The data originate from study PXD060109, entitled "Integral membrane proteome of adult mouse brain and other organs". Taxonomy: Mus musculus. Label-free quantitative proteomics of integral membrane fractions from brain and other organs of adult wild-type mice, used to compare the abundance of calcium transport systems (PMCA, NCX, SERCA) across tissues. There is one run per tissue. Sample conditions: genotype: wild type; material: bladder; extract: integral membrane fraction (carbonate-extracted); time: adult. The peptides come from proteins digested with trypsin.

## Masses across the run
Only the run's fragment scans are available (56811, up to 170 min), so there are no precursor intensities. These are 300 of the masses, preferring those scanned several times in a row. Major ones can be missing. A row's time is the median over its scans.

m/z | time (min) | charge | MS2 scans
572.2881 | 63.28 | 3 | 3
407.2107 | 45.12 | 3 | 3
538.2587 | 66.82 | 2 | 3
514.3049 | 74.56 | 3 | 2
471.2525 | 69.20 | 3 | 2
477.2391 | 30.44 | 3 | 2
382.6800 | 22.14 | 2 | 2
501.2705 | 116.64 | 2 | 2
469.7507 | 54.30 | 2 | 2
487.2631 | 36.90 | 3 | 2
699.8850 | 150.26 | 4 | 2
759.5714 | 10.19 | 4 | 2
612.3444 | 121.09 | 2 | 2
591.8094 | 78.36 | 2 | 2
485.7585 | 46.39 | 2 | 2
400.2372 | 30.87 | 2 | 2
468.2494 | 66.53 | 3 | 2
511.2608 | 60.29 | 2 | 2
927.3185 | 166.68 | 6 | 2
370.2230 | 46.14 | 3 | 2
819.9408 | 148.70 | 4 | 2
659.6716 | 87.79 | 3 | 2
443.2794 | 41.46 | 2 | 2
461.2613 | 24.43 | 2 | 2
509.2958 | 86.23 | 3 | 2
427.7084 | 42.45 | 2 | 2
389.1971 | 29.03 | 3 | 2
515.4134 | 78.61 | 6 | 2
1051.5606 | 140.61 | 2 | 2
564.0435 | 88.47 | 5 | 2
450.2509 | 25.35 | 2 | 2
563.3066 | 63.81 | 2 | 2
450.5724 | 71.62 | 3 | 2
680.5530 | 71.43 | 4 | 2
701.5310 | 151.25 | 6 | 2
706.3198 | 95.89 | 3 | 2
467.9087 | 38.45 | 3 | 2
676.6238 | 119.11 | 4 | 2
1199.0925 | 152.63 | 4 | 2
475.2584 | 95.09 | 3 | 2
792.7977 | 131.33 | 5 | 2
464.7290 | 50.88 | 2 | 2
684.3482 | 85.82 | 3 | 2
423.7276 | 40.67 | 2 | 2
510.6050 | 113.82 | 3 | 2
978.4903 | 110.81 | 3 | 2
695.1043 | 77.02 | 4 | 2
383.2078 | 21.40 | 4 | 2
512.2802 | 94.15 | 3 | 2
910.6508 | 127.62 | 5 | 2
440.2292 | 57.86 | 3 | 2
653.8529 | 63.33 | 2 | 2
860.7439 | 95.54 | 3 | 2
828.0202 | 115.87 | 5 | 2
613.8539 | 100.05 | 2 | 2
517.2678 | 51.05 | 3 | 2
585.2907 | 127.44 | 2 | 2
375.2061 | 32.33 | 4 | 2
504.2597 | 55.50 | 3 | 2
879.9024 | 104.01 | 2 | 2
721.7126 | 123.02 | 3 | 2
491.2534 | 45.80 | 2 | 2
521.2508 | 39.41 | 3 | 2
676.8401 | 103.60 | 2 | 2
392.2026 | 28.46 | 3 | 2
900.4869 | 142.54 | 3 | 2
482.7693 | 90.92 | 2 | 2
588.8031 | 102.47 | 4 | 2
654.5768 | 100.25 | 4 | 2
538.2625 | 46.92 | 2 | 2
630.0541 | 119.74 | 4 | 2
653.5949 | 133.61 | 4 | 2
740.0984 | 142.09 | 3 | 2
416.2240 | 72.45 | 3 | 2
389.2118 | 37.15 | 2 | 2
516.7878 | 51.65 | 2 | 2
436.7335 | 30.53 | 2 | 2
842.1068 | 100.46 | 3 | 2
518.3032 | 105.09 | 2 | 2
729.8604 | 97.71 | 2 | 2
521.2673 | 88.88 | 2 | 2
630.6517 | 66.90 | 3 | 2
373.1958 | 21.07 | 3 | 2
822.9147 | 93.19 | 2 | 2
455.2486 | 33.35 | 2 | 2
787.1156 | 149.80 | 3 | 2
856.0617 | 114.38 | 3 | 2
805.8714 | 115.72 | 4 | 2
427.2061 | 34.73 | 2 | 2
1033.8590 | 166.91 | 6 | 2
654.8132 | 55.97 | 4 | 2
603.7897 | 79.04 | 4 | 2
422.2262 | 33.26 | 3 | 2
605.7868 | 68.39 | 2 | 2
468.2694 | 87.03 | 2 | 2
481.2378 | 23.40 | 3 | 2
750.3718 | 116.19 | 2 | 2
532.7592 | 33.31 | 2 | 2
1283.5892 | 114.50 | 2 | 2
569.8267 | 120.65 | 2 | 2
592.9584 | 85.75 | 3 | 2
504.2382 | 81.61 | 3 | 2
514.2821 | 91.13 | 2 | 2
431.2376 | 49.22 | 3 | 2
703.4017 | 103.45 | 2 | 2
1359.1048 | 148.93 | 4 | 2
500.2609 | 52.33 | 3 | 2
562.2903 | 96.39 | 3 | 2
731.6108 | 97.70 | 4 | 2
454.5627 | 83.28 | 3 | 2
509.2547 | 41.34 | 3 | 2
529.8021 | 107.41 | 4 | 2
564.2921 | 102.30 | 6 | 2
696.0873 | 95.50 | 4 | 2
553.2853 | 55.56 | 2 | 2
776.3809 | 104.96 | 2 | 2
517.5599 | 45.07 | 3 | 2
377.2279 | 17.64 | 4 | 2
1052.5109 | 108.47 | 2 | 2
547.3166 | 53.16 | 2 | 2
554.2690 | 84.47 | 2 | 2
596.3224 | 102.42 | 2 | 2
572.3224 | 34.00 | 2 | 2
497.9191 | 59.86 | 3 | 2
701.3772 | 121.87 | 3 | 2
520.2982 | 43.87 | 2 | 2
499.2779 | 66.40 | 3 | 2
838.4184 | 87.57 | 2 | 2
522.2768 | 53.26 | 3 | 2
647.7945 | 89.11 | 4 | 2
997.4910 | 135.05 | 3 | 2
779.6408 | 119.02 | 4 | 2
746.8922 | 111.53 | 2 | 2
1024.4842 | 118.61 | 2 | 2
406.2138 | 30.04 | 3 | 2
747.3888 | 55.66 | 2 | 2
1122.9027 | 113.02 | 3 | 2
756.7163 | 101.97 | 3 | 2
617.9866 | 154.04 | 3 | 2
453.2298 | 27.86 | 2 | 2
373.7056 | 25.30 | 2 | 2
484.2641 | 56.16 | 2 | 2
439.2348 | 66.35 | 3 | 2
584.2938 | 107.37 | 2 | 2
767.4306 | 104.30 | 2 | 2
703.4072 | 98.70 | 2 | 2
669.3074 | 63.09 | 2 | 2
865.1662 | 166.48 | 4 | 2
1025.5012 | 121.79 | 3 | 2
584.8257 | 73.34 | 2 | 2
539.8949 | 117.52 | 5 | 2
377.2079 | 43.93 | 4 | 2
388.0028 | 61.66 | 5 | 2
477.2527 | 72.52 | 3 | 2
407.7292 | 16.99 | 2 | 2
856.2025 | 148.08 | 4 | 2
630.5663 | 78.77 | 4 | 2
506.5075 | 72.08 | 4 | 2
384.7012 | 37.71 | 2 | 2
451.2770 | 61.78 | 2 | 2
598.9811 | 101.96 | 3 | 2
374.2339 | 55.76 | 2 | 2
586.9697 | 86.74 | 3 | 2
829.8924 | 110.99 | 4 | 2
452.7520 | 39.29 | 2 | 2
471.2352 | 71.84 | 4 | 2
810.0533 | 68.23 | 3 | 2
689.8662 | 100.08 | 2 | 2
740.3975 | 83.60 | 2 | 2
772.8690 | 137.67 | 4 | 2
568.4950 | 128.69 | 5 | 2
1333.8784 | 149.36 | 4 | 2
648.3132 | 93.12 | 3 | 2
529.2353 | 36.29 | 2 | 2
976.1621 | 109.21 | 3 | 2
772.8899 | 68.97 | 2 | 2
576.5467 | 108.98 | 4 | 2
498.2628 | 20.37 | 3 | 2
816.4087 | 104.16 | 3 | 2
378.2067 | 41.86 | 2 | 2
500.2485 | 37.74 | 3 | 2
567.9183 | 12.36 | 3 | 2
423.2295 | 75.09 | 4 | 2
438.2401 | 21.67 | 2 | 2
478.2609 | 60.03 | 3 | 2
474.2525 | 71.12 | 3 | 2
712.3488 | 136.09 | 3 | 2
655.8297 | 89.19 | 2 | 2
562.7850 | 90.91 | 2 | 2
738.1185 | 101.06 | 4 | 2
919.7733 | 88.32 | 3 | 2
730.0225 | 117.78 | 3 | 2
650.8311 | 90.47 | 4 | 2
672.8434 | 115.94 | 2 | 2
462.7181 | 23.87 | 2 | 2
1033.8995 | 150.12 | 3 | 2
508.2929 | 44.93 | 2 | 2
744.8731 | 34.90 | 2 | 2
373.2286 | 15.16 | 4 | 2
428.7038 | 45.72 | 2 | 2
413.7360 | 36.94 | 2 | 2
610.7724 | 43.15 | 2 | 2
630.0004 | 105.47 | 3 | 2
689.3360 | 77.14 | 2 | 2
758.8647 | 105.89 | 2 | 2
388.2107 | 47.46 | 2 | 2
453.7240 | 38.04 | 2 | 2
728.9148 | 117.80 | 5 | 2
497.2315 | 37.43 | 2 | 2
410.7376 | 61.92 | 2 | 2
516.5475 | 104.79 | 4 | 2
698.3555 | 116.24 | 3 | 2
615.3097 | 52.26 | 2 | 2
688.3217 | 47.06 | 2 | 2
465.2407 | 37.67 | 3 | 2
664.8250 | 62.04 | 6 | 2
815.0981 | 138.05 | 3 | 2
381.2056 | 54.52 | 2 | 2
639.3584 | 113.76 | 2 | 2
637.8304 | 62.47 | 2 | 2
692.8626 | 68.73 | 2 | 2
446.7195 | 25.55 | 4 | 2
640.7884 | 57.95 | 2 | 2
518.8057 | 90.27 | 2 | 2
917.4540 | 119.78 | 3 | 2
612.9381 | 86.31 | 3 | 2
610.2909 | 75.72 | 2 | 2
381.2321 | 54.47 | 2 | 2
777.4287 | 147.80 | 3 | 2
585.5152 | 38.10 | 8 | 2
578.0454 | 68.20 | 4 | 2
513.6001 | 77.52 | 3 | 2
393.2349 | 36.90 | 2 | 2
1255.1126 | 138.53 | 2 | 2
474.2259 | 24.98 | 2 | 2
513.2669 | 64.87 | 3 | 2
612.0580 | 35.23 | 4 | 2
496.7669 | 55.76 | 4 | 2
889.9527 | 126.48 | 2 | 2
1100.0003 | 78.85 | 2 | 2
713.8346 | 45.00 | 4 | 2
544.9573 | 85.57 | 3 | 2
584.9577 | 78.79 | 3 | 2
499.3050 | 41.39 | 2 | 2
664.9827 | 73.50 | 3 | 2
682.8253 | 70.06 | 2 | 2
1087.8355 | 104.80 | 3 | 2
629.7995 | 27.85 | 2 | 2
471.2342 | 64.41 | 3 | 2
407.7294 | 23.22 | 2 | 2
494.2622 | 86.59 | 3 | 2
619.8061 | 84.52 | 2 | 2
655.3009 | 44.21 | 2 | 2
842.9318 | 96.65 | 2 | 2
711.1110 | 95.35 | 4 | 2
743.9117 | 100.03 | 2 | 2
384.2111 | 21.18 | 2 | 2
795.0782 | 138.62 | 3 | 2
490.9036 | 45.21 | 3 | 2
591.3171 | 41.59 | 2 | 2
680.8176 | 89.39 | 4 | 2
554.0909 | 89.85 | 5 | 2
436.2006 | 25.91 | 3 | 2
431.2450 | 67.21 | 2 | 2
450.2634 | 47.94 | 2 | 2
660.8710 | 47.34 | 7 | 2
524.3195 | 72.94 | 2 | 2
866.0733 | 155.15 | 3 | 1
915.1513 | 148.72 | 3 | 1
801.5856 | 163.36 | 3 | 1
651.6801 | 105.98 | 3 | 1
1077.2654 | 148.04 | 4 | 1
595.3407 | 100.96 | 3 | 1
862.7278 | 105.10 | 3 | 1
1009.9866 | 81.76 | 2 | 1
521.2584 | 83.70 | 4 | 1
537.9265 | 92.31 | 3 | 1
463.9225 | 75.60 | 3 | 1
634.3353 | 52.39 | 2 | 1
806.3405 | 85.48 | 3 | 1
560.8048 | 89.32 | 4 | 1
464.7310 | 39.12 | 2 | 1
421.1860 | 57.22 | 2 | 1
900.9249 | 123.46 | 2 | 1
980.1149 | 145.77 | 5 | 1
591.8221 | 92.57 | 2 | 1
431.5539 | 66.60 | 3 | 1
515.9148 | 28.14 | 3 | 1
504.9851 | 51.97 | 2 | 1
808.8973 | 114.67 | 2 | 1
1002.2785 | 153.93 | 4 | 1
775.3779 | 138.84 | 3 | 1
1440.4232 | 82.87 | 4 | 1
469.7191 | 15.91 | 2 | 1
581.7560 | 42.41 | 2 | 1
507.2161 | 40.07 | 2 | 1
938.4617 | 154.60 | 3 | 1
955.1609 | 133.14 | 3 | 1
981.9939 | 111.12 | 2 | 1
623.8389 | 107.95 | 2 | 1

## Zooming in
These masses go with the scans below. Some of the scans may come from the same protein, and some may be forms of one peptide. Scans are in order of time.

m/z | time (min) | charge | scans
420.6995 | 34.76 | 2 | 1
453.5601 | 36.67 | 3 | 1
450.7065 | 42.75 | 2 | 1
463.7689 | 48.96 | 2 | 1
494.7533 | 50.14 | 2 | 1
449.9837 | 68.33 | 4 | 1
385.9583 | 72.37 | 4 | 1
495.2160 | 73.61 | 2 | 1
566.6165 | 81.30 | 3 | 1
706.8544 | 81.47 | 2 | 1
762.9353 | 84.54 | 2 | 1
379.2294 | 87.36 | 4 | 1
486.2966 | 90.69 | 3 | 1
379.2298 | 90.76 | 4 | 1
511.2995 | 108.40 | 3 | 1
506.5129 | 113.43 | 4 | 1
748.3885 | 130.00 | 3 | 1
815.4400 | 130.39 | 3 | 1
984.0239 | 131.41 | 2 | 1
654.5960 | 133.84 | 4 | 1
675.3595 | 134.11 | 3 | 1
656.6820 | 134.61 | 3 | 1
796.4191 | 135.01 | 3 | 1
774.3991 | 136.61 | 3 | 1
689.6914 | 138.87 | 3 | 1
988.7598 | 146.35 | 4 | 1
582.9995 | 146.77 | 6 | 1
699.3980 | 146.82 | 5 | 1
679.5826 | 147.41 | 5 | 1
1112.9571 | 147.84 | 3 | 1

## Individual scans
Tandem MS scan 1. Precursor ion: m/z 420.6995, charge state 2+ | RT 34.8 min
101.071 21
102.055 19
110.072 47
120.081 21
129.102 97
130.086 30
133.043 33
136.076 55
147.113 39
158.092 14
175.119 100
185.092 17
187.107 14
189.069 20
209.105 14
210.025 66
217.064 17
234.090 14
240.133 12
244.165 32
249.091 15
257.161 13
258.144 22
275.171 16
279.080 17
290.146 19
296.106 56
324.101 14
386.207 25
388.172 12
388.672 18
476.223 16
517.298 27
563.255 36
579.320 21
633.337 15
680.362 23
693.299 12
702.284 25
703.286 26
Interpretation: C[+57.0215]TFTSPK (98%)
Protein: Protein wntless homolog (Wls, Q6DID7)
Explained peaks: 120.08 is immonium F | 129.10 is y1-18 | 130.09 is y1-17 | 133.04 is a1 | 147.11 is y1 | 234.09 is a2 | 244.17 is y2 | 579.32 is y5 | 680.36 is y6

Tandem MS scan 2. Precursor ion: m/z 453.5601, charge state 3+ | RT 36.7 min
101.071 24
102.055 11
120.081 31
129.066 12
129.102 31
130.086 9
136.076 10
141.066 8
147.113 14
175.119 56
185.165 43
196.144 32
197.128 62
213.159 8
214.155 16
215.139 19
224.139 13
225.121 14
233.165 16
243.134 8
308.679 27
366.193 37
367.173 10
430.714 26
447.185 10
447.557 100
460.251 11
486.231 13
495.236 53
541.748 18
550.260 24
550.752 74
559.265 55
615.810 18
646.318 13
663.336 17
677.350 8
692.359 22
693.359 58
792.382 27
Interpretation: QLQEEDRGIDR (99%)
Protein: Calcium uniporter protein, mitochondrial (Mcu, Q3UMR5)
Explained peaks: 101.07 is a1 | 102.06 is immonium E | 175.12 is y1 | 214.16 is a2 | 224.14 is b2-18 | 225.12 is b2-17 | 308.68 is y5^2 | 366.19 is y6^2 | 430.71 is y7^2 | 447.56 is p-18^3 | 460.25 is y4 | 486.23 is y8-18^2 | 495.24 is y8^2 | 550.26 is y9-18^2 | 550.75 is y9-17^2 | 559.27 is y9^2 | 615.81 is y10^2

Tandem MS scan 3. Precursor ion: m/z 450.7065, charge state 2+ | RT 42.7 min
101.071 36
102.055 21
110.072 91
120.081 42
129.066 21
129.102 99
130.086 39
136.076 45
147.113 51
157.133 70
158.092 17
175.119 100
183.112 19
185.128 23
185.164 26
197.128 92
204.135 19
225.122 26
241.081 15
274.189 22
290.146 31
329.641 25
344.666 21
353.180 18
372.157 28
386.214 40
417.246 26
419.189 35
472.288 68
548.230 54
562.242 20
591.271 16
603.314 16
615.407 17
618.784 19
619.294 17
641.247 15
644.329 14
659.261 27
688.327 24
Interpretation: [-17.0265]-QLQEEDR (99%)
Protein: Calcium uniporter protein, mitochondrial (Mcu, Q3UMR5)
Explained peaks: 101.07 is immonium Q | 102.06 is immonium E | 158.09 is y1-17 | 175.12 is y1 | 197.13 is a2 | 225.12 is b2 | 290.15 is y2 | 329.64 is y5-18^2 | 353.18 is b3 | 419.19 is y3 | 548.23 is y4 | 659.26 is y5-17

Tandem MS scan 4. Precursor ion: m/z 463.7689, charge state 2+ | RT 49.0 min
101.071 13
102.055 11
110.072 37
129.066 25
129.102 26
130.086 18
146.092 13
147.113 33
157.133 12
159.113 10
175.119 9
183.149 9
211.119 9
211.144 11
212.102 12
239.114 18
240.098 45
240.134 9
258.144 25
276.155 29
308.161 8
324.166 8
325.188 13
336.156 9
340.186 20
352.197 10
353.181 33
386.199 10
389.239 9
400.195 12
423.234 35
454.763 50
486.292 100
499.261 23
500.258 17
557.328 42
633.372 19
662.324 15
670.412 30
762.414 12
Interpretation: QQLAPLEK (99%)
Protein: Calcium uniporter protein, mitochondrial (Mcu, Q3UMR5)
Explained peaks: 101.07 is a1 | 102.06 is immonium E | 129.10 is y1-18 | 130.09 is y1-17 | 147.11 is y1 | 183.15 is internal PL-28 | 211.14 is internal PL | 239.11 is b2-18 | 240.10 is b2-17 | 258.14 is y2-18 | 276.16 is y2 | 340.19 is internal PLE | 352.20 is b3-18 | 353.18 is b3-17 | 389.24 is y3 | 423.23 is b4-18 | 454.76 is p-18^2 | 486.29 is y4 | 557.33 is y5 | 633.37 is b6-18 | 670.41 is y6 | 762.41 is b7-18

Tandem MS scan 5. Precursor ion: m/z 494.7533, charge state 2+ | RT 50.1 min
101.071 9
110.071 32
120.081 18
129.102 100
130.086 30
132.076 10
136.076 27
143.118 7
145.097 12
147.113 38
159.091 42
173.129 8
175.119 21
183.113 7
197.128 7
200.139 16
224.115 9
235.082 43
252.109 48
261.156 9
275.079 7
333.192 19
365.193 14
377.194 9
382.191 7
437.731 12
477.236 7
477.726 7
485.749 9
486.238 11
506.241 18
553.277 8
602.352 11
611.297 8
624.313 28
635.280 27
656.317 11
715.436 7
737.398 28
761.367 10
Interpretation: NHIAGYWK (99%)
Protein: Protein wntless homolog (Wls, Q6DID7)
Explained peaks: 110.07 is immonium H | 129.10 is y1-18 | 130.09 is y1-17 | 136.08 is immonium Y | 147.11 is y1 | 159.09 is immonium W | 224.12 is a2 | 235.08 is b2-17 | 252.11 is b2 | 333.19 is y2 | 365.19 is b3 | 437.73 is y7^2 | 485.75 is p-18^2 | 486.24 is p-17^2 | 553.28 is y4 | 624.31 is y5 | 656.32 is b6 | 737.40 is y6

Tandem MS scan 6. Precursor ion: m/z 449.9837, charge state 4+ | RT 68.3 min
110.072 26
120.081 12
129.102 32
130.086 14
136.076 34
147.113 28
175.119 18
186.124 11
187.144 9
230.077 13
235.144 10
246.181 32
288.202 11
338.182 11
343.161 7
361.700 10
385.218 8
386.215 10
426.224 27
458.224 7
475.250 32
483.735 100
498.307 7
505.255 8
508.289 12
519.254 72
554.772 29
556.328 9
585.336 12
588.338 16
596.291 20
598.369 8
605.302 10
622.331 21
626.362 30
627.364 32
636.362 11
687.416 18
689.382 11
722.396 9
Interpretation: RDLLSHEDAATLNDVK (99%)
Protein: Calcium uniporter protein, mitochondrial (Mcu, Q3UMR5)
Explained peaks: 110.07 is immonium H | 129.10 is y1-18 | 130.09 is y1-17 | 147.11 is y1 | 230.08 is internal ND | 246.18 is y2 | 338.18 is internal LSH | 343.16 is internal LND | 361.70 is b6^2 | 385.22 is b3 | 426.22 is b7^2 | 458.22 is y4-17 | 475.25 is y4 | 483.74 is b8^2 | 498.31 is b4 | 519.25 is b9^2 | 554.77 is b10^2 | 585.34 is b5 | 588.34 is y5 | 596.29 is b11-18^2 | 605.30 is b11^2 | 689.38 is y6 | 722.40 is b6

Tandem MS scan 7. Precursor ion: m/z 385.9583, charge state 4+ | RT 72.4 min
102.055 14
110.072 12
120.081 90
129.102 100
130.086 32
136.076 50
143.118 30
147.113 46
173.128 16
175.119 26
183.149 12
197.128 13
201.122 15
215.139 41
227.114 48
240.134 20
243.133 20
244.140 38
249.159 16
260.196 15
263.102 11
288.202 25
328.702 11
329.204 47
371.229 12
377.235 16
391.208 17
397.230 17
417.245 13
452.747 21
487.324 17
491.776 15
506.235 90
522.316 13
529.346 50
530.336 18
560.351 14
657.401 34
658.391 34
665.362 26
Interpretation: SRFDLEKYNQLK (99%)
Protein: Calcium uniporter protein, mitochondrial (Mcu, Q3UMR5)
Explained peaks: 102.06 is immonium E | 120.08 is immonium F | 129.10 is y1-18 | 130.09 is y1-17 | 136.08 is immonium Y | 147.11 is y1 | 215.14 is internal LE-28 | 227.11 is b2-17 | 243.13 is internal LE | 244.14 is b2 | 260.20 is y2 | 263.10 is internal FD | 371.23 is y3-17 | 391.21 is b3 | 397.23 is y6^2 | 452.75 is y7-18^2 | 506.24 is b4 | 665.36 is y5

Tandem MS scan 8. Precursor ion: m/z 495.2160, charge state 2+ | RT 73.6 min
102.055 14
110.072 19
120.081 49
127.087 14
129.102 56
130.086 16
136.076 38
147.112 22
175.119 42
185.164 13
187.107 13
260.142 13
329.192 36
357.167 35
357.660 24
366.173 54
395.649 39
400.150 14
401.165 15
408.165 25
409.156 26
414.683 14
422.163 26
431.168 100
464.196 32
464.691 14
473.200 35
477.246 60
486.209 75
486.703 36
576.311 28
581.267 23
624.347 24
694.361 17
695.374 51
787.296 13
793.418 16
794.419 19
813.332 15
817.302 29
Interpretation: unassigned

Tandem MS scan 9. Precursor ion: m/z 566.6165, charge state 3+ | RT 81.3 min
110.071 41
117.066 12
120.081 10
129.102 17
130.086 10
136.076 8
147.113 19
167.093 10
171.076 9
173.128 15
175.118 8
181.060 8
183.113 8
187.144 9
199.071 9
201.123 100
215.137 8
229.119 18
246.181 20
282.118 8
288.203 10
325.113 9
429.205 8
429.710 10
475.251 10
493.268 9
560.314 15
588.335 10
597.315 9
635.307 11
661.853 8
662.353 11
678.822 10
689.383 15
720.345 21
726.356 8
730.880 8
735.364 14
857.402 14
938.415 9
Interpretation: DLLSH[+57.0215]EDAATLNDVK (40%); else DLLSHED[+57.0215]AATLNDVK (15%); else DLLSHE[+57.0215]DAATLNDVK (15%)
Localization is not certain.
Protein: Calcium uniporter protein, mitochondrial (Mcu, Q3UMR5), if the peptide is right
Explained peaks for the leading candidate: 110.07 is immonium H | 129.10 is y1-18 | 130.09 is y1-17 | 147.11 is y1 | 187.14 is internal TL-28 | 201.12 is a2 | 215.14 is internal TL | 229.12 is b2 | 246.18 is y2 | 282.12 is internal SH[+57.0215] | 475.25 is y4 | 588.34 is y5 | 635.31 is y11^2 | 678.82 is y12^2 | 689.38 is y6 | 726.36 is y13-18^2 | 735.36 is y13^2 | 938.42 is b8

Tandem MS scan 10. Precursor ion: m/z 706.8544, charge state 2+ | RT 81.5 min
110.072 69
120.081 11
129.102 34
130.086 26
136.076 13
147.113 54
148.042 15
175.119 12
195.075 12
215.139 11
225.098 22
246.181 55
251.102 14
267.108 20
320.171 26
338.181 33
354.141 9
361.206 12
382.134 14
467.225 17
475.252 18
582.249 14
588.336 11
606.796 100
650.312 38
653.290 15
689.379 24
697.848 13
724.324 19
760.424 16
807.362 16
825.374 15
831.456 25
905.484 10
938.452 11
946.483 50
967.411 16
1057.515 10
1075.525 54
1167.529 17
Compared with scan 6, the neutral mass is about 384.21 Da lighter. Shared peaks include that scan's y1, y2, y4, y5 and y6. Shifted by that mass: that scan's b6 to 338.18 (b3 here).
Interpretation: LSHEDAATLNDVK (99%)
Protein: Calcium uniporter protein, mitochondrial (Mcu, Q3UMR5)
Explained peaks: 110.07 is immonium H | 129.10 is y1-18 | 130.09 is y1-17 | 147.11 is y1 | 215.14 is internal TL | 225.10 is internal SH | 246.18 is y2 | 267.11 is internal HE | 320.17 is b3-18 | 338.18 is b3 | 354.14 is internal SHE | 361.21 is y3 | 382.13 is internal HED | 467.23 is b4 | 475.25 is y4 | 582.25 is b5 | 588.34 is y5 | 606.80 is y11^2 | 650.31 is y12^2 | 653.29 is b6 | 689.38 is y6 | 697.85 is p-18^2 | 724.32 is b7 | 760.42 is y7 | 807.36 is b8-18 | 825.37 is b8 | 831.46 is y8 | 938.45 is b9 | 946.48 is y9 | 1057.52 is y10-18 | 1075.53 is y10 | 1167.53 is b11

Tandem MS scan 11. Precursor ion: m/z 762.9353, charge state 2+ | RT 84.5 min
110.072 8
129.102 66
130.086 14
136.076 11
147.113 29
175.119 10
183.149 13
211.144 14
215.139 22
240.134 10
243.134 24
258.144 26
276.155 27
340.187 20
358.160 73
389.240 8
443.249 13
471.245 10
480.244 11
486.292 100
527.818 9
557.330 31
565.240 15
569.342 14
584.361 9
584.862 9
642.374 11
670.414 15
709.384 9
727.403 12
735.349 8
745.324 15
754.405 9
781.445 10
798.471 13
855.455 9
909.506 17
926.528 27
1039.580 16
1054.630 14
Compared with scan 4, the neutral mass is about 598.33 Da heavier. Shared peaks include scan 4's y1, y2, y3, y4, y5 and y6.
Interpretation: LEDLKQQLAPLEK (99%)
Protein: Calcium uniporter protein, mitochondrial (Mcu, Q3UMR5)
Explained peaks: 129.10 is y1-18 | 130.09 is y1-17 | 147.11 is y1 | 183.15 is internal PL-28 | 211.14 is internal PL | 215.14 is a2 | 243.13 is b2 | 258.14 is y2-18 | 276.16 is y2 | 340.19 is internal PLE | 358.16 is b3 | 389.24 is y3 | 443.25 is a4 | 471.25 is b4 | 486.29 is y4 | 527.82 is y9^2 | 557.33 is y5 | 584.36 is y10^2 | 584.86 is y10^2 isotope | 670.41 is y6 | 709.38 is b6-18 | 727.40 is b6 | 781.45 is y7-17 | 798.47 is y7 | 855.46 is b7 | 909.51 is y8-17 | 926.53 is y8 | 1039.58 is b9 | 1054.63 is y9

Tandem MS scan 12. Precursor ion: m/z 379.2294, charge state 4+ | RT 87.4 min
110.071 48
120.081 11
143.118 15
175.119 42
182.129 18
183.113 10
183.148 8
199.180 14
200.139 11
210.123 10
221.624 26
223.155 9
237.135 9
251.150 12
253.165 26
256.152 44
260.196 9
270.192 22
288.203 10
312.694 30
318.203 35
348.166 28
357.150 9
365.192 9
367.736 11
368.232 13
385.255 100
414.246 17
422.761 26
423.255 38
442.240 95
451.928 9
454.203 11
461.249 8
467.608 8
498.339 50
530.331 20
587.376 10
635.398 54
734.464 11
Interpretation: LRD[+57.0215]PLQVHLPLR (75%); else [+57.0215]-LRDPLQVHLPLR (10%)
Localization is not certain.
Protein: Calcium uniporter protein, mitochondrial (Mcu, Q3UMR5)
Explained peaks for the leading candidate: 110.07 is immonium H | 175.12 is y1 | 221.62 is b3^2 | 223.16 is internal HL-28 | 237.14 is internal VH | 251.15 is internal HL | 253.17 is b2-17 | 270.19 is b2 | 288.20 is y2 | 318.20 is y5^2 | 365.19 is internal QVH | 367.74 is y6^2 | 368.23 is y3-17 | 385.26 is y3 | 414.25 is a3 | 423.26 is y7-17^2 | 442.24 is b3 | 467.61 is y11^3 | 498.34 is y4 | 635.40 is y5 | 734.46 is y6

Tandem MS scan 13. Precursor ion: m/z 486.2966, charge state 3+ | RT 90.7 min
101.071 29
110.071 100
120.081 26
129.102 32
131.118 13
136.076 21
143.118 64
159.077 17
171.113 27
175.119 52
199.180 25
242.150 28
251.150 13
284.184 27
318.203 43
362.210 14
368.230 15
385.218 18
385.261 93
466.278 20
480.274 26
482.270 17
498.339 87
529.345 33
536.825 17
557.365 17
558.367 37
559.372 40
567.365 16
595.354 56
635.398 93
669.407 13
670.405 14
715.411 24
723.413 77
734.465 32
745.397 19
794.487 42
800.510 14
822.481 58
Interpretation: LRDPLQVHLPLR (99%)
Protein: Calcium uniporter protein, mitochondrial (Mcu, Q3UMR5)
Explained peaks: 101.07 is immonium Q | 110.07 is immonium H | 175.12 is y1 | 242.15 is internal LQ | 251.15 is internal HL | 318.20 is y5^2 | 362.21 is b6^2 | 368.23 is y3-17 | 385.22 is b3 | 480.27 is b8^2 | 482.27 is b4 | 498.34 is y4 | 595.35 is b5 | 635.40 is y5 | 723.41 is b6 | 734.47 is y6 | 794.49 is a7 | 822.48 is b7

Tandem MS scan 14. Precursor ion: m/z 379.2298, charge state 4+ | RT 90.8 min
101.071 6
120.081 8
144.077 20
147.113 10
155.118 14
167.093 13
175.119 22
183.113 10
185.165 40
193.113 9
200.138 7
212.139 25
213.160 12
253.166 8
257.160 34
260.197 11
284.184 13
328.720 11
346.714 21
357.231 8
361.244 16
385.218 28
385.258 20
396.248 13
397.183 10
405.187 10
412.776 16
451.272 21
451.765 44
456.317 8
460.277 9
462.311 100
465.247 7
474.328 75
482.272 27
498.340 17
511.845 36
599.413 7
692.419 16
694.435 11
Compared with scan 13, this peptide measures about 57.02 Da heavier. The peaks in common include scan 13's b3, b4, y1 and y4. Shifted by that mass, divided by the ion's charge: scan 13's y5 to 692.42, y5^2 to 346.71.
Interpretation: LRDPLQVH[+57.0215]LPLR (90%)
Protein: Calcium uniporter protein, mitochondrial (Mcu, Q3UMR5)
Explained peaks: 101.07 is immonium Q | 175.12 is y1 | 193.11 is b3^2 | 253.17 is b2-17 | 346.71 is y5^2 | 385.22 is b3 | 385.26 is y3 | 396.25 is y6^2 | 451.77 is y7-17^2 | 460.28 is y7^2 | 465.25 is b4-17 | 482.27 is b4 | 498.34 is y4 | 692.42 is y5

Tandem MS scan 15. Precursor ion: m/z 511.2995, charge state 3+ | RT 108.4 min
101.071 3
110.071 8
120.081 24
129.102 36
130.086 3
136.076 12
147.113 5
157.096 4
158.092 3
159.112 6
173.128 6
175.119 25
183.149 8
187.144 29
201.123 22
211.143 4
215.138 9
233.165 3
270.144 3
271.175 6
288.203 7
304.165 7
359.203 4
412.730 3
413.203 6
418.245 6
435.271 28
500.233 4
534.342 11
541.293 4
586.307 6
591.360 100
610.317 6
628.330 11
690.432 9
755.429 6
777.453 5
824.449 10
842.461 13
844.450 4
Interpretation: TLKPISDSVGVFLR (99%)
Protein: Calcium uniporter protein, mitochondrial (Mcu, Q3UMR5)
Explained peaks: 120.08 is immonium F | 129.10 is internal VG-28 | 157.10 is internal VG | 158.09 is y1-17 | 173.13 is internal IS-28 | 175.12 is y1 | 183.15 is internal PI-28 | 187.14 is a2 | 201.12 is internal IS | 211.14 is internal PI | 215.14 is b2 | 271.18 is y2-17 | 288.20 is y2 | 304.17 is internal GVF | 412.73 is b8-18^2 | 413.20 is internal PISD | 418.25 is y3-17 | 435.27 is y3 | 500.23 is internal PISDS | 534.34 is y4 | 591.36 is y5 | 690.43 is y6 | 755.43 is b7 | 777.45 is y7 | 824.45 is b8-18 | 842.46 is b8

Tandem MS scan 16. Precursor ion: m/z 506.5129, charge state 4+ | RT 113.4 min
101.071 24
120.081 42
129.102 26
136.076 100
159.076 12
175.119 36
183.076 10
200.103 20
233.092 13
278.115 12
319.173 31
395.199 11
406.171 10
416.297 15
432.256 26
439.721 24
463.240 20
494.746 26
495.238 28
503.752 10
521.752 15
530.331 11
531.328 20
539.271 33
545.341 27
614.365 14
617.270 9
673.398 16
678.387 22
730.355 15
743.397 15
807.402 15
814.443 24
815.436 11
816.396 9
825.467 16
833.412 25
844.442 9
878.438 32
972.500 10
Interpretation: YNQLKDAIAQAEM[+15.9949]DLKR (99%)
Protein: Calcium uniporter protein, mitochondrial (Mcu, Q3UMR5)
Explained peaks: 101.07 is immonium Q | 136.08 is immonium Y | 175.12 is y1 | 200.10 is internal AQ | 278.12 is b2 | 395.20 is y6-18^2 | 406.17 is b3 | 416.30 is y3 | 439.72 is y7^2 | 494.75 is y8-18^2 | 495.24 is y8-17^2 | 503.75 is y8^2 | 531.33 is y4 | 539.27 is y9^2 | 614.37 is y5-64 | 743.40 is y6-64 | 807.40 is y6 | 814.44 is y7-64 | 833.41 is b7 | 878.44 is y7
Looks chimeric with: ERPM[+15.9949]SLLQLLGSR, charge 3, m/z 505.95; its peaks: 319.17 is y3 | 432.26 is y4 | 545.34 is y5 | 617.27 is b5 | 673.40 is y6 | 730.36 is b6

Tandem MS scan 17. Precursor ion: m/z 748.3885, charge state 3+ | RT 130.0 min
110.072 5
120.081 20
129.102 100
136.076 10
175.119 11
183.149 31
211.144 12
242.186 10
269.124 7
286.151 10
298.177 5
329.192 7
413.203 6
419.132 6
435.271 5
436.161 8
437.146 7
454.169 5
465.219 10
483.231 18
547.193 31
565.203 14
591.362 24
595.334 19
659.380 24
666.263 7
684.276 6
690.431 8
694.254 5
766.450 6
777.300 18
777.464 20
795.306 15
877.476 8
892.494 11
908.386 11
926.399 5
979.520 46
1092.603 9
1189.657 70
Compared with scan 15, this peptide measures about 711.27 Da heavier. Shared peaks include scan 15's y1, y3, y5, y6 and y7. Shifted by that mass: scan 15's b2 to 926.40 (b7 here).
Interpretation: ERC[+47.9847]QFTLKPISDSVGVFLR (90%)
Protein: Calcium uniporter protein, mitochondrial (Mcu, Q3UMR5)
Explained peaks: 120.08 is immonium F | 175.12 is y1 | 183.15 is internal PI-28 | 211.14 is internal PI | 242.19 is internal LK | 269.12 is b2-17 | 286.15 is b2 | 298.18 is internal PIS | 413.20 is internal PISD | 419.13 is b3-18 | 435.27 is y3 | 436.16 is internal RC[+47.9847]Q | 437.15 is b3 | 547.19 is b4-18 | 565.20 is b4 | 591.36 is y5 | 595.33 is y11^2 | 659.38 is y12^2 | 690.43 is y6 | 766.45 is y14^2 | 777.46 is y7 | 795.31 is b6-18 | 892.49 is y8 | 908.39 is b7-18 | 926.40 is b7 | 979.52 is y9 | 1092.60 is y10 | 1189.66 is y11

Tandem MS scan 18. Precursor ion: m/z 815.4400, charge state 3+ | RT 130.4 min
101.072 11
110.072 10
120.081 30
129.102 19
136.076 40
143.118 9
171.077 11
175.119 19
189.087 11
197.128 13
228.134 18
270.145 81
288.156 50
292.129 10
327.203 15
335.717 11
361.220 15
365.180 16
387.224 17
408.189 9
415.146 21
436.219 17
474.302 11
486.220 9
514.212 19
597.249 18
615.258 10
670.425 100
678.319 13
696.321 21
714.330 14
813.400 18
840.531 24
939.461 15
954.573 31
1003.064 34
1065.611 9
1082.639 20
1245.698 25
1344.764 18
Interpretation: STVVPSDDVTVVYQNGLPVISVR (99%)
Protein: Calcium uniporter protein, mitochondrial (Mcu, Q3UMR5)
Explained peaks: 101.07 is immonium Q | 136.08 is immonium Y | 171.08 is b2-18 | 175.12 is y1 | 189.09 is b2 | 197.13 is internal VP | 270.15 is b3-18 | 288.16 is b3 | 292.13 is internal YQ | 327.20 is y6-17^2 | 335.72 is y6^2 | 361.22 is y3 | 387.22 is b4 | 415.15 is internal PSDD | 474.30 is y4 | 514.21 is internal PSDDV | 670.43 is y6 | 840.53 is y8 | 954.57 is y9 | 1065.61 is y10-17 | 1082.64 is y10 | 1245.70 is y11 | 1344.76 is y12

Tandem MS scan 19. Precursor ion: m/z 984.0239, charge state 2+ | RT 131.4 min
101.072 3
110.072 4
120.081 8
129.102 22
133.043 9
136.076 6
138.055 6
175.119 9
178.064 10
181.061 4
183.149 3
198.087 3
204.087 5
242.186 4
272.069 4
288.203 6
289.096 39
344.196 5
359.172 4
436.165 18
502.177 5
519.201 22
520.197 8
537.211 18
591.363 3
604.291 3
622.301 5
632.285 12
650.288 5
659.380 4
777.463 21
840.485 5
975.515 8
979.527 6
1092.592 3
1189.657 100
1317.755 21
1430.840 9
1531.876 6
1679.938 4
Relative to scan 15, the neutral mass is about 435.16 Da heavier. The peaks in common include that scan's y1, y2, y5 and y7. Shifted by that mass: scan 15's b2 to 650.29 (b5 here).
Interpretation: C[+57.0215]QFTLKPISDSVGVFLR (99%)
Protein: Calcium uniporter protein, mitochondrial (Mcu, Q3UMR5)
Explained peaks: 101.07 is immonium Q | 120.08 is immonium F | 133.04 is a1 | 175.12 is y1 | 242.19 is internal LK | 272.07 is b2-17 | 288.20 is y2 | 289.10 is b2 | 436.17 is b3 | 519.20 is b4-18 | 537.21 is b4 | 591.36 is y5 | 622.30 is a5 | 632.29 is b5-18 | 650.29 is b5 | 659.38 is y12^2 | 777.46 is y7 | 975.52 is p-17^2 | 979.53 is y9 | 1092.59 is y10 | 1189.66 is y11 | 1317.76 is y12 | 1430.84 is y13 | 1531.88 is y14

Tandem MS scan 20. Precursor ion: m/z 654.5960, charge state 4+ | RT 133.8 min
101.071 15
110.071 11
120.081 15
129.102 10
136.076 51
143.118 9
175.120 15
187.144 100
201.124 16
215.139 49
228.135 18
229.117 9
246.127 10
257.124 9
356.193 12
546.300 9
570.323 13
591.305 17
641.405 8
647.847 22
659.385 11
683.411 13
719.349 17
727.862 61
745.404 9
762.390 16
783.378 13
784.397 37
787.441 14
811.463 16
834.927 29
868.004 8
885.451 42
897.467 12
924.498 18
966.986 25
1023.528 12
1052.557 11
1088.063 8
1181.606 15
Interpretation: TLVQQLYTTLC[+57.0215]IEQHQLNKER (99%)
Protein: Calcium uniporter protein, mitochondrial (Mcu, Q3UMR5)
Explained peaks: 101.07 is immonium Q | 110.07 is immonium H | 136.08 is immonium Y | 175.12 is y1 | 187.14 is a2 | 215.14 is b2 | 228.14 is internal VQ | 257.12 is internal QQ | 356.19 is internal VQQ | 546.30 is y4 | 570.32 is b5 | 591.31 is y9^2 | 647.85 is y10^2 | 659.39 is y5 | 683.41 is b6 | 719.35 is y11-17^2 | 727.86 is y11^2 | 784.40 is y12^2 | 787.44 is y6 | 834.93 is y13^2 | 885.45 is y14^2 | 924.50 is y7 | 966.99 is y15^2 | 1023.53 is y16^2 | 1052.56 is y8 | 1181.61 is y9

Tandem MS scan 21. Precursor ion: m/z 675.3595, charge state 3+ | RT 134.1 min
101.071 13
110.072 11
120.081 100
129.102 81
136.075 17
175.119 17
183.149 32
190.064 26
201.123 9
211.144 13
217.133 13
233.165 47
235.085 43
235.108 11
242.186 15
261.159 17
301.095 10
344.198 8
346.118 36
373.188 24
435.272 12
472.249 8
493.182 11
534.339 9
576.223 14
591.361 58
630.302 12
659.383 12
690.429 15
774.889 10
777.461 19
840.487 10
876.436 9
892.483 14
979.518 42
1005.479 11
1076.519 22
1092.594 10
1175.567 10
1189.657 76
Compared with scan 19, the neutral mass is about 57.02 Da heavier. The peaks in common include that scan's y1, y5, y7, y9, y10, y11 and y12^2. Moved by the same mass: that scan's b2 to 346.12, b3 to 493.18.
Interpretation: [+57.0215]-C[+57.0215]QFTLKPISDSVGVFLR (75%)
Protein: Calcium uniporter protein, mitochondrial (Mcu, Q3UMR5), if the peptide is right
Explained peaks: 101.07 is immonium Q | 120.08 is immonium F | 175.12 is y1 | 183.15 is internal PI-28 | 190.06 is a1 | 201.12 is internal IS | 211.14 is internal PI | 233.17 is internal FL-28 | 242.19 is internal LK | 261.16 is internal FL | 346.12 is b2 | 435.27 is y3 | 493.18 is b3 | 534.34 is y4 | 576.22 is b4-18 | 591.36 is y5 | 659.38 is y12^2 | 690.43 is y6 | 777.46 is y7 | 892.48 is y8 | 979.52 is y9 | 1092.59 is y10 | 1189.66 is y11

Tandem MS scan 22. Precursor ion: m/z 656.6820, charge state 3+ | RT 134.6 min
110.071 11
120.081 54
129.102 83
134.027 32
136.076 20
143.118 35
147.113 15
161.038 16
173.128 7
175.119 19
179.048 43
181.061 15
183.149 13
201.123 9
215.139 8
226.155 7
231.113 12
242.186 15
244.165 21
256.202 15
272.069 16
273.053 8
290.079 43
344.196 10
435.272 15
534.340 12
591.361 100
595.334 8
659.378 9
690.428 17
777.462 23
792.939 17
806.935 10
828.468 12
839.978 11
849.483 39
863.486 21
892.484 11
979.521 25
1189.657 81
Compared with scan 19, the neutral mass is about 0.99 Da heavier. Recurring here: scan 19's y1, y5, y7, y9, y11 and y12^2. Moved by the same mass: scan 19's b2 to 290.08.
Interpretation: C[+57.0215]Q[+0.9840]FTLKPISDSVGVFLR (99%)
Protein: Calcium uniporter protein, mitochondrial (Mcu, Q3UMR5)
Explained peaks: 120.08 is immonium F | 173.13 is internal IS-28 | 175.12 is y1 | 201.12 is internal IS | 215.14 is internal TL | 226.16 is internal KP | 242.19 is internal LK | 272.07 is b2-18 | 273.05 is b2-17 | 290.08 is b2 | 435.27 is y3 | 534.34 is y4 | 591.36 is y5 | 595.33 is y11^2 | 659.38 is y12^2 | 690.43 is y6 | 777.46 is y7 | 839.98 is y15^2 | 892.48 is y8 | 979.52 is y9 | 1189.66 is y11

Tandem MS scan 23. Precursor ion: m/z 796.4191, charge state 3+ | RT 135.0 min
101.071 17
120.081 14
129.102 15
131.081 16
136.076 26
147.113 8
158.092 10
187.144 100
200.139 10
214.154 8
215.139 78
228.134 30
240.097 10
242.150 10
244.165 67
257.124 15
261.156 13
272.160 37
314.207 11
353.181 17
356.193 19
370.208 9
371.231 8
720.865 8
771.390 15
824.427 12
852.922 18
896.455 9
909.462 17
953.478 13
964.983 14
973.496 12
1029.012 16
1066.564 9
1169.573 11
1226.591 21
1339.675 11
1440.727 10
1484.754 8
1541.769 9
Relative to scan 20, this peptide measures about 228.12 Da lighter. Shared peaks include scan 20's b2. Moved by the same mass, divided by the ion's charge: scan 20's y9 to 953.48 (y7 here), y13^2 to 720.87 (y11^2 here), y14^2 to 771.39 (y12^2 here), y15^2 to 852.92 (y13^2 here), y16^2 to 909.46 (y14^2 here).
Interpretation: TLVQQLYTTLC[+57.0215]IEQH[+57.0215]QLNK (65%)
Protein: Calcium uniporter protein, mitochondrial (Mcu, Q3UMR5), if the peptide is right
Explained peaks: 101.07 is immonium Q | 129.10 is y1-18 | 131.08 is y2^2 | 136.08 is immonium Y | 147.11 is y1 | 187.14 is a2 | 200.14 is internal VQ-28 | 214.15 is internal QL-28 | 215.14 is b2 | 228.13 is internal VQ | 242.15 is internal QL | 257.12 is internal QQ | 261.16 is y2 | 314.21 is b3 | 356.19 is internal VQQ | 370.21 is internal QQL | 720.87 is y11^2 | 771.39 is y12^2 | 852.92 is y13^2 | 909.46 is y14^2 | 953.48 is y7 | 964.98 is y15-17^2 | 973.50 is y15^2 | 1029.01 is y16-17^2 | 1066.56 is y8 | 1226.59 is y9 | 1339.68 is y10 | 1440.73 is y11 | 1541.77 is y12

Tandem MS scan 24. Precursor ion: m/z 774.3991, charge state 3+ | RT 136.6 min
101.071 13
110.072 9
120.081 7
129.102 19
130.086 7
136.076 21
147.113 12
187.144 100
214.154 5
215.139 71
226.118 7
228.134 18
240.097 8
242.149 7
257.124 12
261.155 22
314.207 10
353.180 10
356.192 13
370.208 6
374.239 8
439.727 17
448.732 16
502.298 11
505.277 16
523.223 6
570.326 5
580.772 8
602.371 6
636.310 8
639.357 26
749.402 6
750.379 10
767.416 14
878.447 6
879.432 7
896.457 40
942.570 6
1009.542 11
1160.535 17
Compared with scan 20, the neutral mass is about 294.18 Da lighter. Recurring here: that scan's b2 and b5. Moved by the same mass, divided by the ion's charge: that scan's y11^2 to 580.77 (y9^2 here).
Interpretation: TLVQQLYTTLC[+47.9847]IEQHQLNK (90%)
Protein: Calcium uniporter protein, mitochondrial (Mcu, Q3UMR5)
Explained peaks: 101.07 is immonium Q | 110.07 is immonium H | 129.10 is y1-18 | 130.09 is y1-17 | 136.08 is immonium Y | 147.11 is y1 | 187.14 is a2 | 214.15 is internal QL-28 | 215.14 is b2 | 228.13 is internal VQ | 242.15 is internal QL | 257.12 is internal QQ | 261.16 is y2 | 314.21 is b3 | 356.19 is internal VQQ | 370.21 is internal QQL | 374.24 is y3 | 439.73 is y7-18^2 | 448.73 is y7^2 | 502.30 is y4 | 505.28 is y8^2 | 523.22 is internal EQHQ | 570.33 is b5 | 580.77 is y9^2 | 639.36 is y5 | 767.42 is y6 | 878.45 is y7-18 | 879.43 is y7-17 | 896.46 is y7 | 1009.54 is y8 | 1160.54 is y9

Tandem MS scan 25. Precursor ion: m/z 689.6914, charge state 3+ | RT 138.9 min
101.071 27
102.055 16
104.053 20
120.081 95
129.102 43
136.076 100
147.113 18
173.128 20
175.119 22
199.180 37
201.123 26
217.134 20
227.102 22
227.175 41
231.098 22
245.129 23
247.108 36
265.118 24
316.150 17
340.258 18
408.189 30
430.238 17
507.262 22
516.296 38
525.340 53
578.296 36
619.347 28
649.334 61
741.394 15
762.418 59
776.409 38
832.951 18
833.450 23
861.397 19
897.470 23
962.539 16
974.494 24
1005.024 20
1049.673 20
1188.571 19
Interpretation: YGPSLGASGAIMTVLAAVC[+57.0215]TK (90%)
Protein: Presenilin-associated rhomboid-like protein, mitochondrial (Parl, Q5XJY4)
Explained peaks: 104.05 is immonium M | 129.10 is y1-18 | 136.08 is immonium Y | 147.11 is y1 | 245.13 is y4-18^2 | 408.19 is y3 | 507.26 is y4 | 578.30 is y5 | 649.33 is y6 | 762.42 is y7 | 962.54 is y9 | 974.49 is b11 | 1188.57 is b13-18

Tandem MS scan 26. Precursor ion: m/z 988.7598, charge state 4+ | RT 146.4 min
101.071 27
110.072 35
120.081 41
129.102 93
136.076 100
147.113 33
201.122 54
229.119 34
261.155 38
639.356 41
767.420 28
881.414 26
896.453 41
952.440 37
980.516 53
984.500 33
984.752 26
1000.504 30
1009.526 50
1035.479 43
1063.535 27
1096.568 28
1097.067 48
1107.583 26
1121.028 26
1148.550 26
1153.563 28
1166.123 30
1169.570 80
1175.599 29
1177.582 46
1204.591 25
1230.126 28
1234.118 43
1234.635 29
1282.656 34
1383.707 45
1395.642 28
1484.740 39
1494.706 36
Against scan 24, this peptide measures about 1630.83 Da heavier. Recurring here: scan 24's y1, y2, y5, y6, y7 and y8.
Interpretation: DLLSHEDAATLNDVKTLVQQLYTTLC[+57.0215]IEQHQLNK (90%)
Protein: Calcium uniporter protein, mitochondrial (Mcu, Q3UMR5)
Explained peaks: 101.07 is immonium Q | 110.07 is immonium H | 129.10 is y1-18 | 136.08 is immonium Y | 147.11 is y1 | 201.12 is a2 | 229.12 is b2 | 261.16 is y2 | 639.36 is y5 | 767.42 is y6 | 881.41 is b8 | 896.45 is y7 | 952.44 is b9 | 984.50 is p-17^4 | 984.75 is p-17^4 isotope | 1000.50 is y16-17^2 | 1009.53 is y8 | 1035.48 is b10-18 | 1096.57 is b20^2 | 1097.07 is b20^2 isotope | 1148.55 is b11-18 | 1169.57 is y9 | 1234.64 is b22^2 | 1282.66 is y10 | 1383.71 is y11 | 1395.64 is b13 | 1484.74 is y12 | 1494.71 is b14

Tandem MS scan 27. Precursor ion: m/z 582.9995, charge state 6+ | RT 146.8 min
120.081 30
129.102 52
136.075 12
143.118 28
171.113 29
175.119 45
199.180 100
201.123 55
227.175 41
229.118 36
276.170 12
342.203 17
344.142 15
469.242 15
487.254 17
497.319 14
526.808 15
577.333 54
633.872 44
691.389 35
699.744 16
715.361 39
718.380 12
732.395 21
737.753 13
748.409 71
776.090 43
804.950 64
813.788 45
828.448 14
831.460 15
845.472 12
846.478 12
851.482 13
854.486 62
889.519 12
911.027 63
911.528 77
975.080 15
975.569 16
Interpretation: VAASTGIDLLLLDDFKLVINDLTYHVRPPKR (99%)
Protein: Calcium uniporter protein, mitochondrial (Mcu, Q3UMR5)
Explained peaks: 120.08 is immonium F | 136.08 is immonium Y | 143.12 is a2 | 171.11 is b2 | 175.12 is y1 | 199.18 is internal LL-28 | 201.12 is internal ID-28 | 227.18 is internal LL | 229.12 is internal ID | 276.17 is internal FK | 342.20 is internal IDL | 344.14 is internal LDD | 469.24 is b6-18 | 487.25 is b6 | 497.32 is y4 | 526.81 is y8^2 | 577.33 is y9^2 | 633.87 is y10^2 | 691.39 is y11^2 | 715.36 is b8 | 737.75 is y18^3 | 748.41 is y12^2 | 776.09 is y19^3 | 804.95 is y13^2 | 813.79 is y20^3 | 828.45 is b9 | 845.47 is y14-18^2 | 851.48 is y21^3 | 854.49 is y14^2 | 911.03 is y15^2 | 911.53 is y15^2 isotope | 975.08 is y16^2

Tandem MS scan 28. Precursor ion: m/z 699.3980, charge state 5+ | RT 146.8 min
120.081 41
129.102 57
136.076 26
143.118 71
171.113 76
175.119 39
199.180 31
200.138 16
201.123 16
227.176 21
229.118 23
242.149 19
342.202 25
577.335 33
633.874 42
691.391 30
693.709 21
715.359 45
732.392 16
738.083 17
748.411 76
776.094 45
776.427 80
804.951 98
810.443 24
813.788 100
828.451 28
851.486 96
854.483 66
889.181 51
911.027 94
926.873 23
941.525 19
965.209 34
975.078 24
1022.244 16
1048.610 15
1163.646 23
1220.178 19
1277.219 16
The same neutral mass as scan 27, in a different charge state and at about the same time. Recurring here: that scan's y12^2, y13^2, y14^2, y15^2, y16^2, y19^3, y20^3 and y21^3.
Interpretation: VAASTGIDLLLLDDFKLVINDLTYHVRPPKR (99%)
Protein: Calcium uniporter protein, mitochondrial (Mcu, Q3UMR5)
Explained peaks: 120.08 is immonium F | 136.08 is immonium Y | 143.12 is a2 | 171.11 is b2 | 175.12 is y1 | 199.18 is internal LL-28 | 201.12 is internal ID-28 | 227.18 is internal LL | 229.12 is internal ID | 242.15 is b3 | 342.20 is internal IDL | 577.34 is y9^2 | 633.87 is y10^2 | 691.39 is y11^2 | 715.36 is b8 | 748.41 is y12^2 | 776.09 is y19^3 | 776.43 is y19^3 isotope | 804.95 is y13^2 | 810.44 is b9-18 | 813.79 is y20^3 | 828.45 is b9 | 851.49 is y21^3 | 854.48 is y14^2 | 889.18 is y22^3 | 911.03 is y15^2 | 926.87 is y23^3 | 941.53 is b10 | 965.21 is y24^3 | 975.08 is y16^2 | 1048.61 is y17^2 | 1163.65 is y19^2 | 1220.18 is y20^2

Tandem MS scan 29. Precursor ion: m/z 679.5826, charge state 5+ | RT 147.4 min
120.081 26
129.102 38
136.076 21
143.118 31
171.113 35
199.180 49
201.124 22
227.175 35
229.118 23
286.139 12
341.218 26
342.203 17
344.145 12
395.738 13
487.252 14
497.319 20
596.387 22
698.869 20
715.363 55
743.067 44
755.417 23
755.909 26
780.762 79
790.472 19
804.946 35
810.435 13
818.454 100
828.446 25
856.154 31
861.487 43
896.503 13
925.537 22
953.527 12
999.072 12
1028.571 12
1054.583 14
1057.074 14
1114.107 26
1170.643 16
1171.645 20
Relative to scan 27, the neutral mass is about 99.08 Da lighter. Shared peaks include that scan's b2, b6, b8 and b9. Moved by the same mass, divided by the ion's charge: scan 27's y12^2 to 698.87 (y11^2 here), y13^2 to 755.42 (y12^2 here), y14^2 to 804.95 (y13^2 here), y15^2 to 861.49 (y14^2 here), y16^2 to 925.54 (y15^2 here).
Interpretation: VAASTGIDLLLLDDFKLVINDLTYH[+57.0215]VRPPK (90%)
Protein: Calcium uniporter protein, mitochondrial (Mcu, Q3UMR5)
Explained peaks: 120.08 is immonium F | 129.10 is y1-18 | 136.08 is immonium Y | 143.12 is a2 | 171.11 is b2 | 199.18 is internal LL-28 | 201.12 is internal ID-28 | 227.18 is internal LL | 229.12 is internal ID | 286.14 is internal GID | 341.22 is y3 | 342.20 is internal IDL | 344.15 is internal LDD | 395.74 is y6^2 | 487.25 is b6 | 497.32 is y4 | 596.39 is y5 | 698.87 is y11^2 | 715.36 is b8 | 743.07 is y18^3 | 755.42 is y12^2 | 780.76 is y19^3 | 790.47 is y6 | 804.95 is y13^2 | 810.44 is b9-18 | 818.45 is y20^3 | 828.45 is b9 | 856.15 is y21^3 | 861.49 is y14^2 | 925.54 is y15^2 | 953.53 is y7 | 999.07 is y16^2 | 1054.58 is y8 | 1114.11 is b21^2

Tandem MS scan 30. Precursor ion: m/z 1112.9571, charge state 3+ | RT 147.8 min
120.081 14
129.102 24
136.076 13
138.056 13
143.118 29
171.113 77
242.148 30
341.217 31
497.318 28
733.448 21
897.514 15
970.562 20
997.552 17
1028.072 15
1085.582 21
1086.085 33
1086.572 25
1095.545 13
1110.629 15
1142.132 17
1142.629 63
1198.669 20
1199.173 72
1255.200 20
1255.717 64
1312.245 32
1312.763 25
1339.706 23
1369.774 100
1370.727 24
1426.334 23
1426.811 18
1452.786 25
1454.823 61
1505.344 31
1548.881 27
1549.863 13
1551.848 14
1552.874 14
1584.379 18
Against scan 29, the neutral mass is about 57.03 Da lighter. The peaks in common include that scan's b2, y3 and y4. Shifted by that mass, divided by the ion's charge: that scan's y6 to 733.45, y8 to 997.55, y16^2 to 970.56.
Interpretation: VAASTGIDLLLLDDFKLVINDLTYHVRPPK (99%)
Protein: Calcium uniporter protein, mitochondrial (Mcu, Q3UMR5)
Explained peaks: 120.08 is immonium F | 129.10 is y1-18 | 136.08 is immonium Y | 143.12 is a2 | 171.11 is b2 | 242.15 is b3 | 341.22 is y3 | 497.32 is y4 | 733.45 is y6 | 970.56 is y16^2 | 997.55 is y8 | 1028.07 is y17^2 | 1085.58 is y18^2 | 1086.09 is y18^2 isotope | 1110.63 is y9 | 1142.13 is y19^2 | 1198.67 is y20^2 | 1255.20 is y21^2 | 1339.71 is y11 | 1452.79 is y12 | 1551.85 is y13

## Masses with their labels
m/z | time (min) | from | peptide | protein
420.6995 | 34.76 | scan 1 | C[+57.0215]TFTSPK | Wls
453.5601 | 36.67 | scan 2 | QLQEEDRGIDR | Mcu
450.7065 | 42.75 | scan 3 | [-17.0265]-QLQEEDR | Mcu
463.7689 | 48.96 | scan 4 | QQLAPLEK | Mcu
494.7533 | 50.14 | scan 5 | NHIAGYWK | Wls
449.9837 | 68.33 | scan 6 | RDLLSHEDAATLNDVK | Mcu
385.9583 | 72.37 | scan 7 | SRFDLEKYNQLK | Mcu
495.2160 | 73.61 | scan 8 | no label | -
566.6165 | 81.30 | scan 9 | DLLSH[+57.0215]EDAATLNDVK (only a guess) | Mcu, if the peptide is right
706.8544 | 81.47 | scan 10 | LSHEDAATLNDVK | Mcu
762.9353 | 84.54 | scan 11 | LEDLKQQLAPLEK | Mcu
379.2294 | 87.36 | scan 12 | LRD[+57.0215]PLQVHLPLR (site uncertain) | Mcu
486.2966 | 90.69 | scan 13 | LRDPLQVHLPLR | Mcu
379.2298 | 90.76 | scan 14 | LRDPLQVH[+57.0215]LPLR | Mcu
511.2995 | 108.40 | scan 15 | TLKPISDSVGVFLR | Mcu
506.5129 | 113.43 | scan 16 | YNQLKDAIAQAEM[+15.9949]DLKR | Mcu
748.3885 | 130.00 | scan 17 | ERC[+47.9847]QFTLKPISDSVGVFLR | Mcu
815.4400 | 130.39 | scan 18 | STVVPSDDVTVVYQNGLPVISVR | Mcu
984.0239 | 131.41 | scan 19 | C[+57.0215]QFTLKPISDSVGVFLR | Mcu
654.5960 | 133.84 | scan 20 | TLVQQLYTTLC[+57.0215]IEQHQLNKER | Mcu
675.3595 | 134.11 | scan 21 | [+57.0215]-C[+57.0215]QFTLKPISDSVGVFLR (uncertain) | Mcu, if the peptide is right
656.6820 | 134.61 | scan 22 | C[+57.0215]Q[+0.9840]FTLKPISDSVGVFLR | Mcu
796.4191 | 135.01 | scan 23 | TLVQQLYTTLC[+57.0215]IEQH[+57.0215]QLNK (uncertain) | Mcu, if the peptide is right
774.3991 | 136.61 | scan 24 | TLVQQLYTTLC[+47.9847]IEQHQLNK | Mcu
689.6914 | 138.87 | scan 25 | YGPSLGASGAIMTVLAAVC[+57.0215]TK | Parl
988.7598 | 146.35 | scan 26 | DLLSHEDAATLNDVKTLVQQLYTTLC[+57.0215]IEQHQLNK | Mcu
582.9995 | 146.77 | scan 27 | VAASTGIDLLLLDDFKLVINDLTYHVRPPKR | Mcu
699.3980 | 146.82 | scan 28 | VAASTGIDLLLLDDFKLVINDLTYHVRPPKR | Mcu
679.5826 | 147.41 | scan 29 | VAASTGIDLLLLDDFKLVINDLTYH[+57.0215]VRPPK | Mcu
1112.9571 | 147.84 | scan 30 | VAASTGIDLLLLDDFKLVINDLTYHVRPPK | Mcu

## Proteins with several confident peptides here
- Scans 1 and 5: 2 peptides of Protein wntless homolog (Wls, Q6DID7). These scans cover residues 162-168 and 330-337 of its 541 residues.
- Scans 2, 3, 4, 6, 7, 10, 11, 12, 13, 14, 15, 16, 17, 18, 19, 20, 22, 24, 26, 27, 28, 29 and 30: 18 peptides of Calcium uniporter protein, mitochondrial (Mcu, Q3UMR5). These scans cover residues 66-88, 94-123, 134-200, 206-218 and 309-344 of its 350 residues. Scans 9, 21 and 23 may belong here too.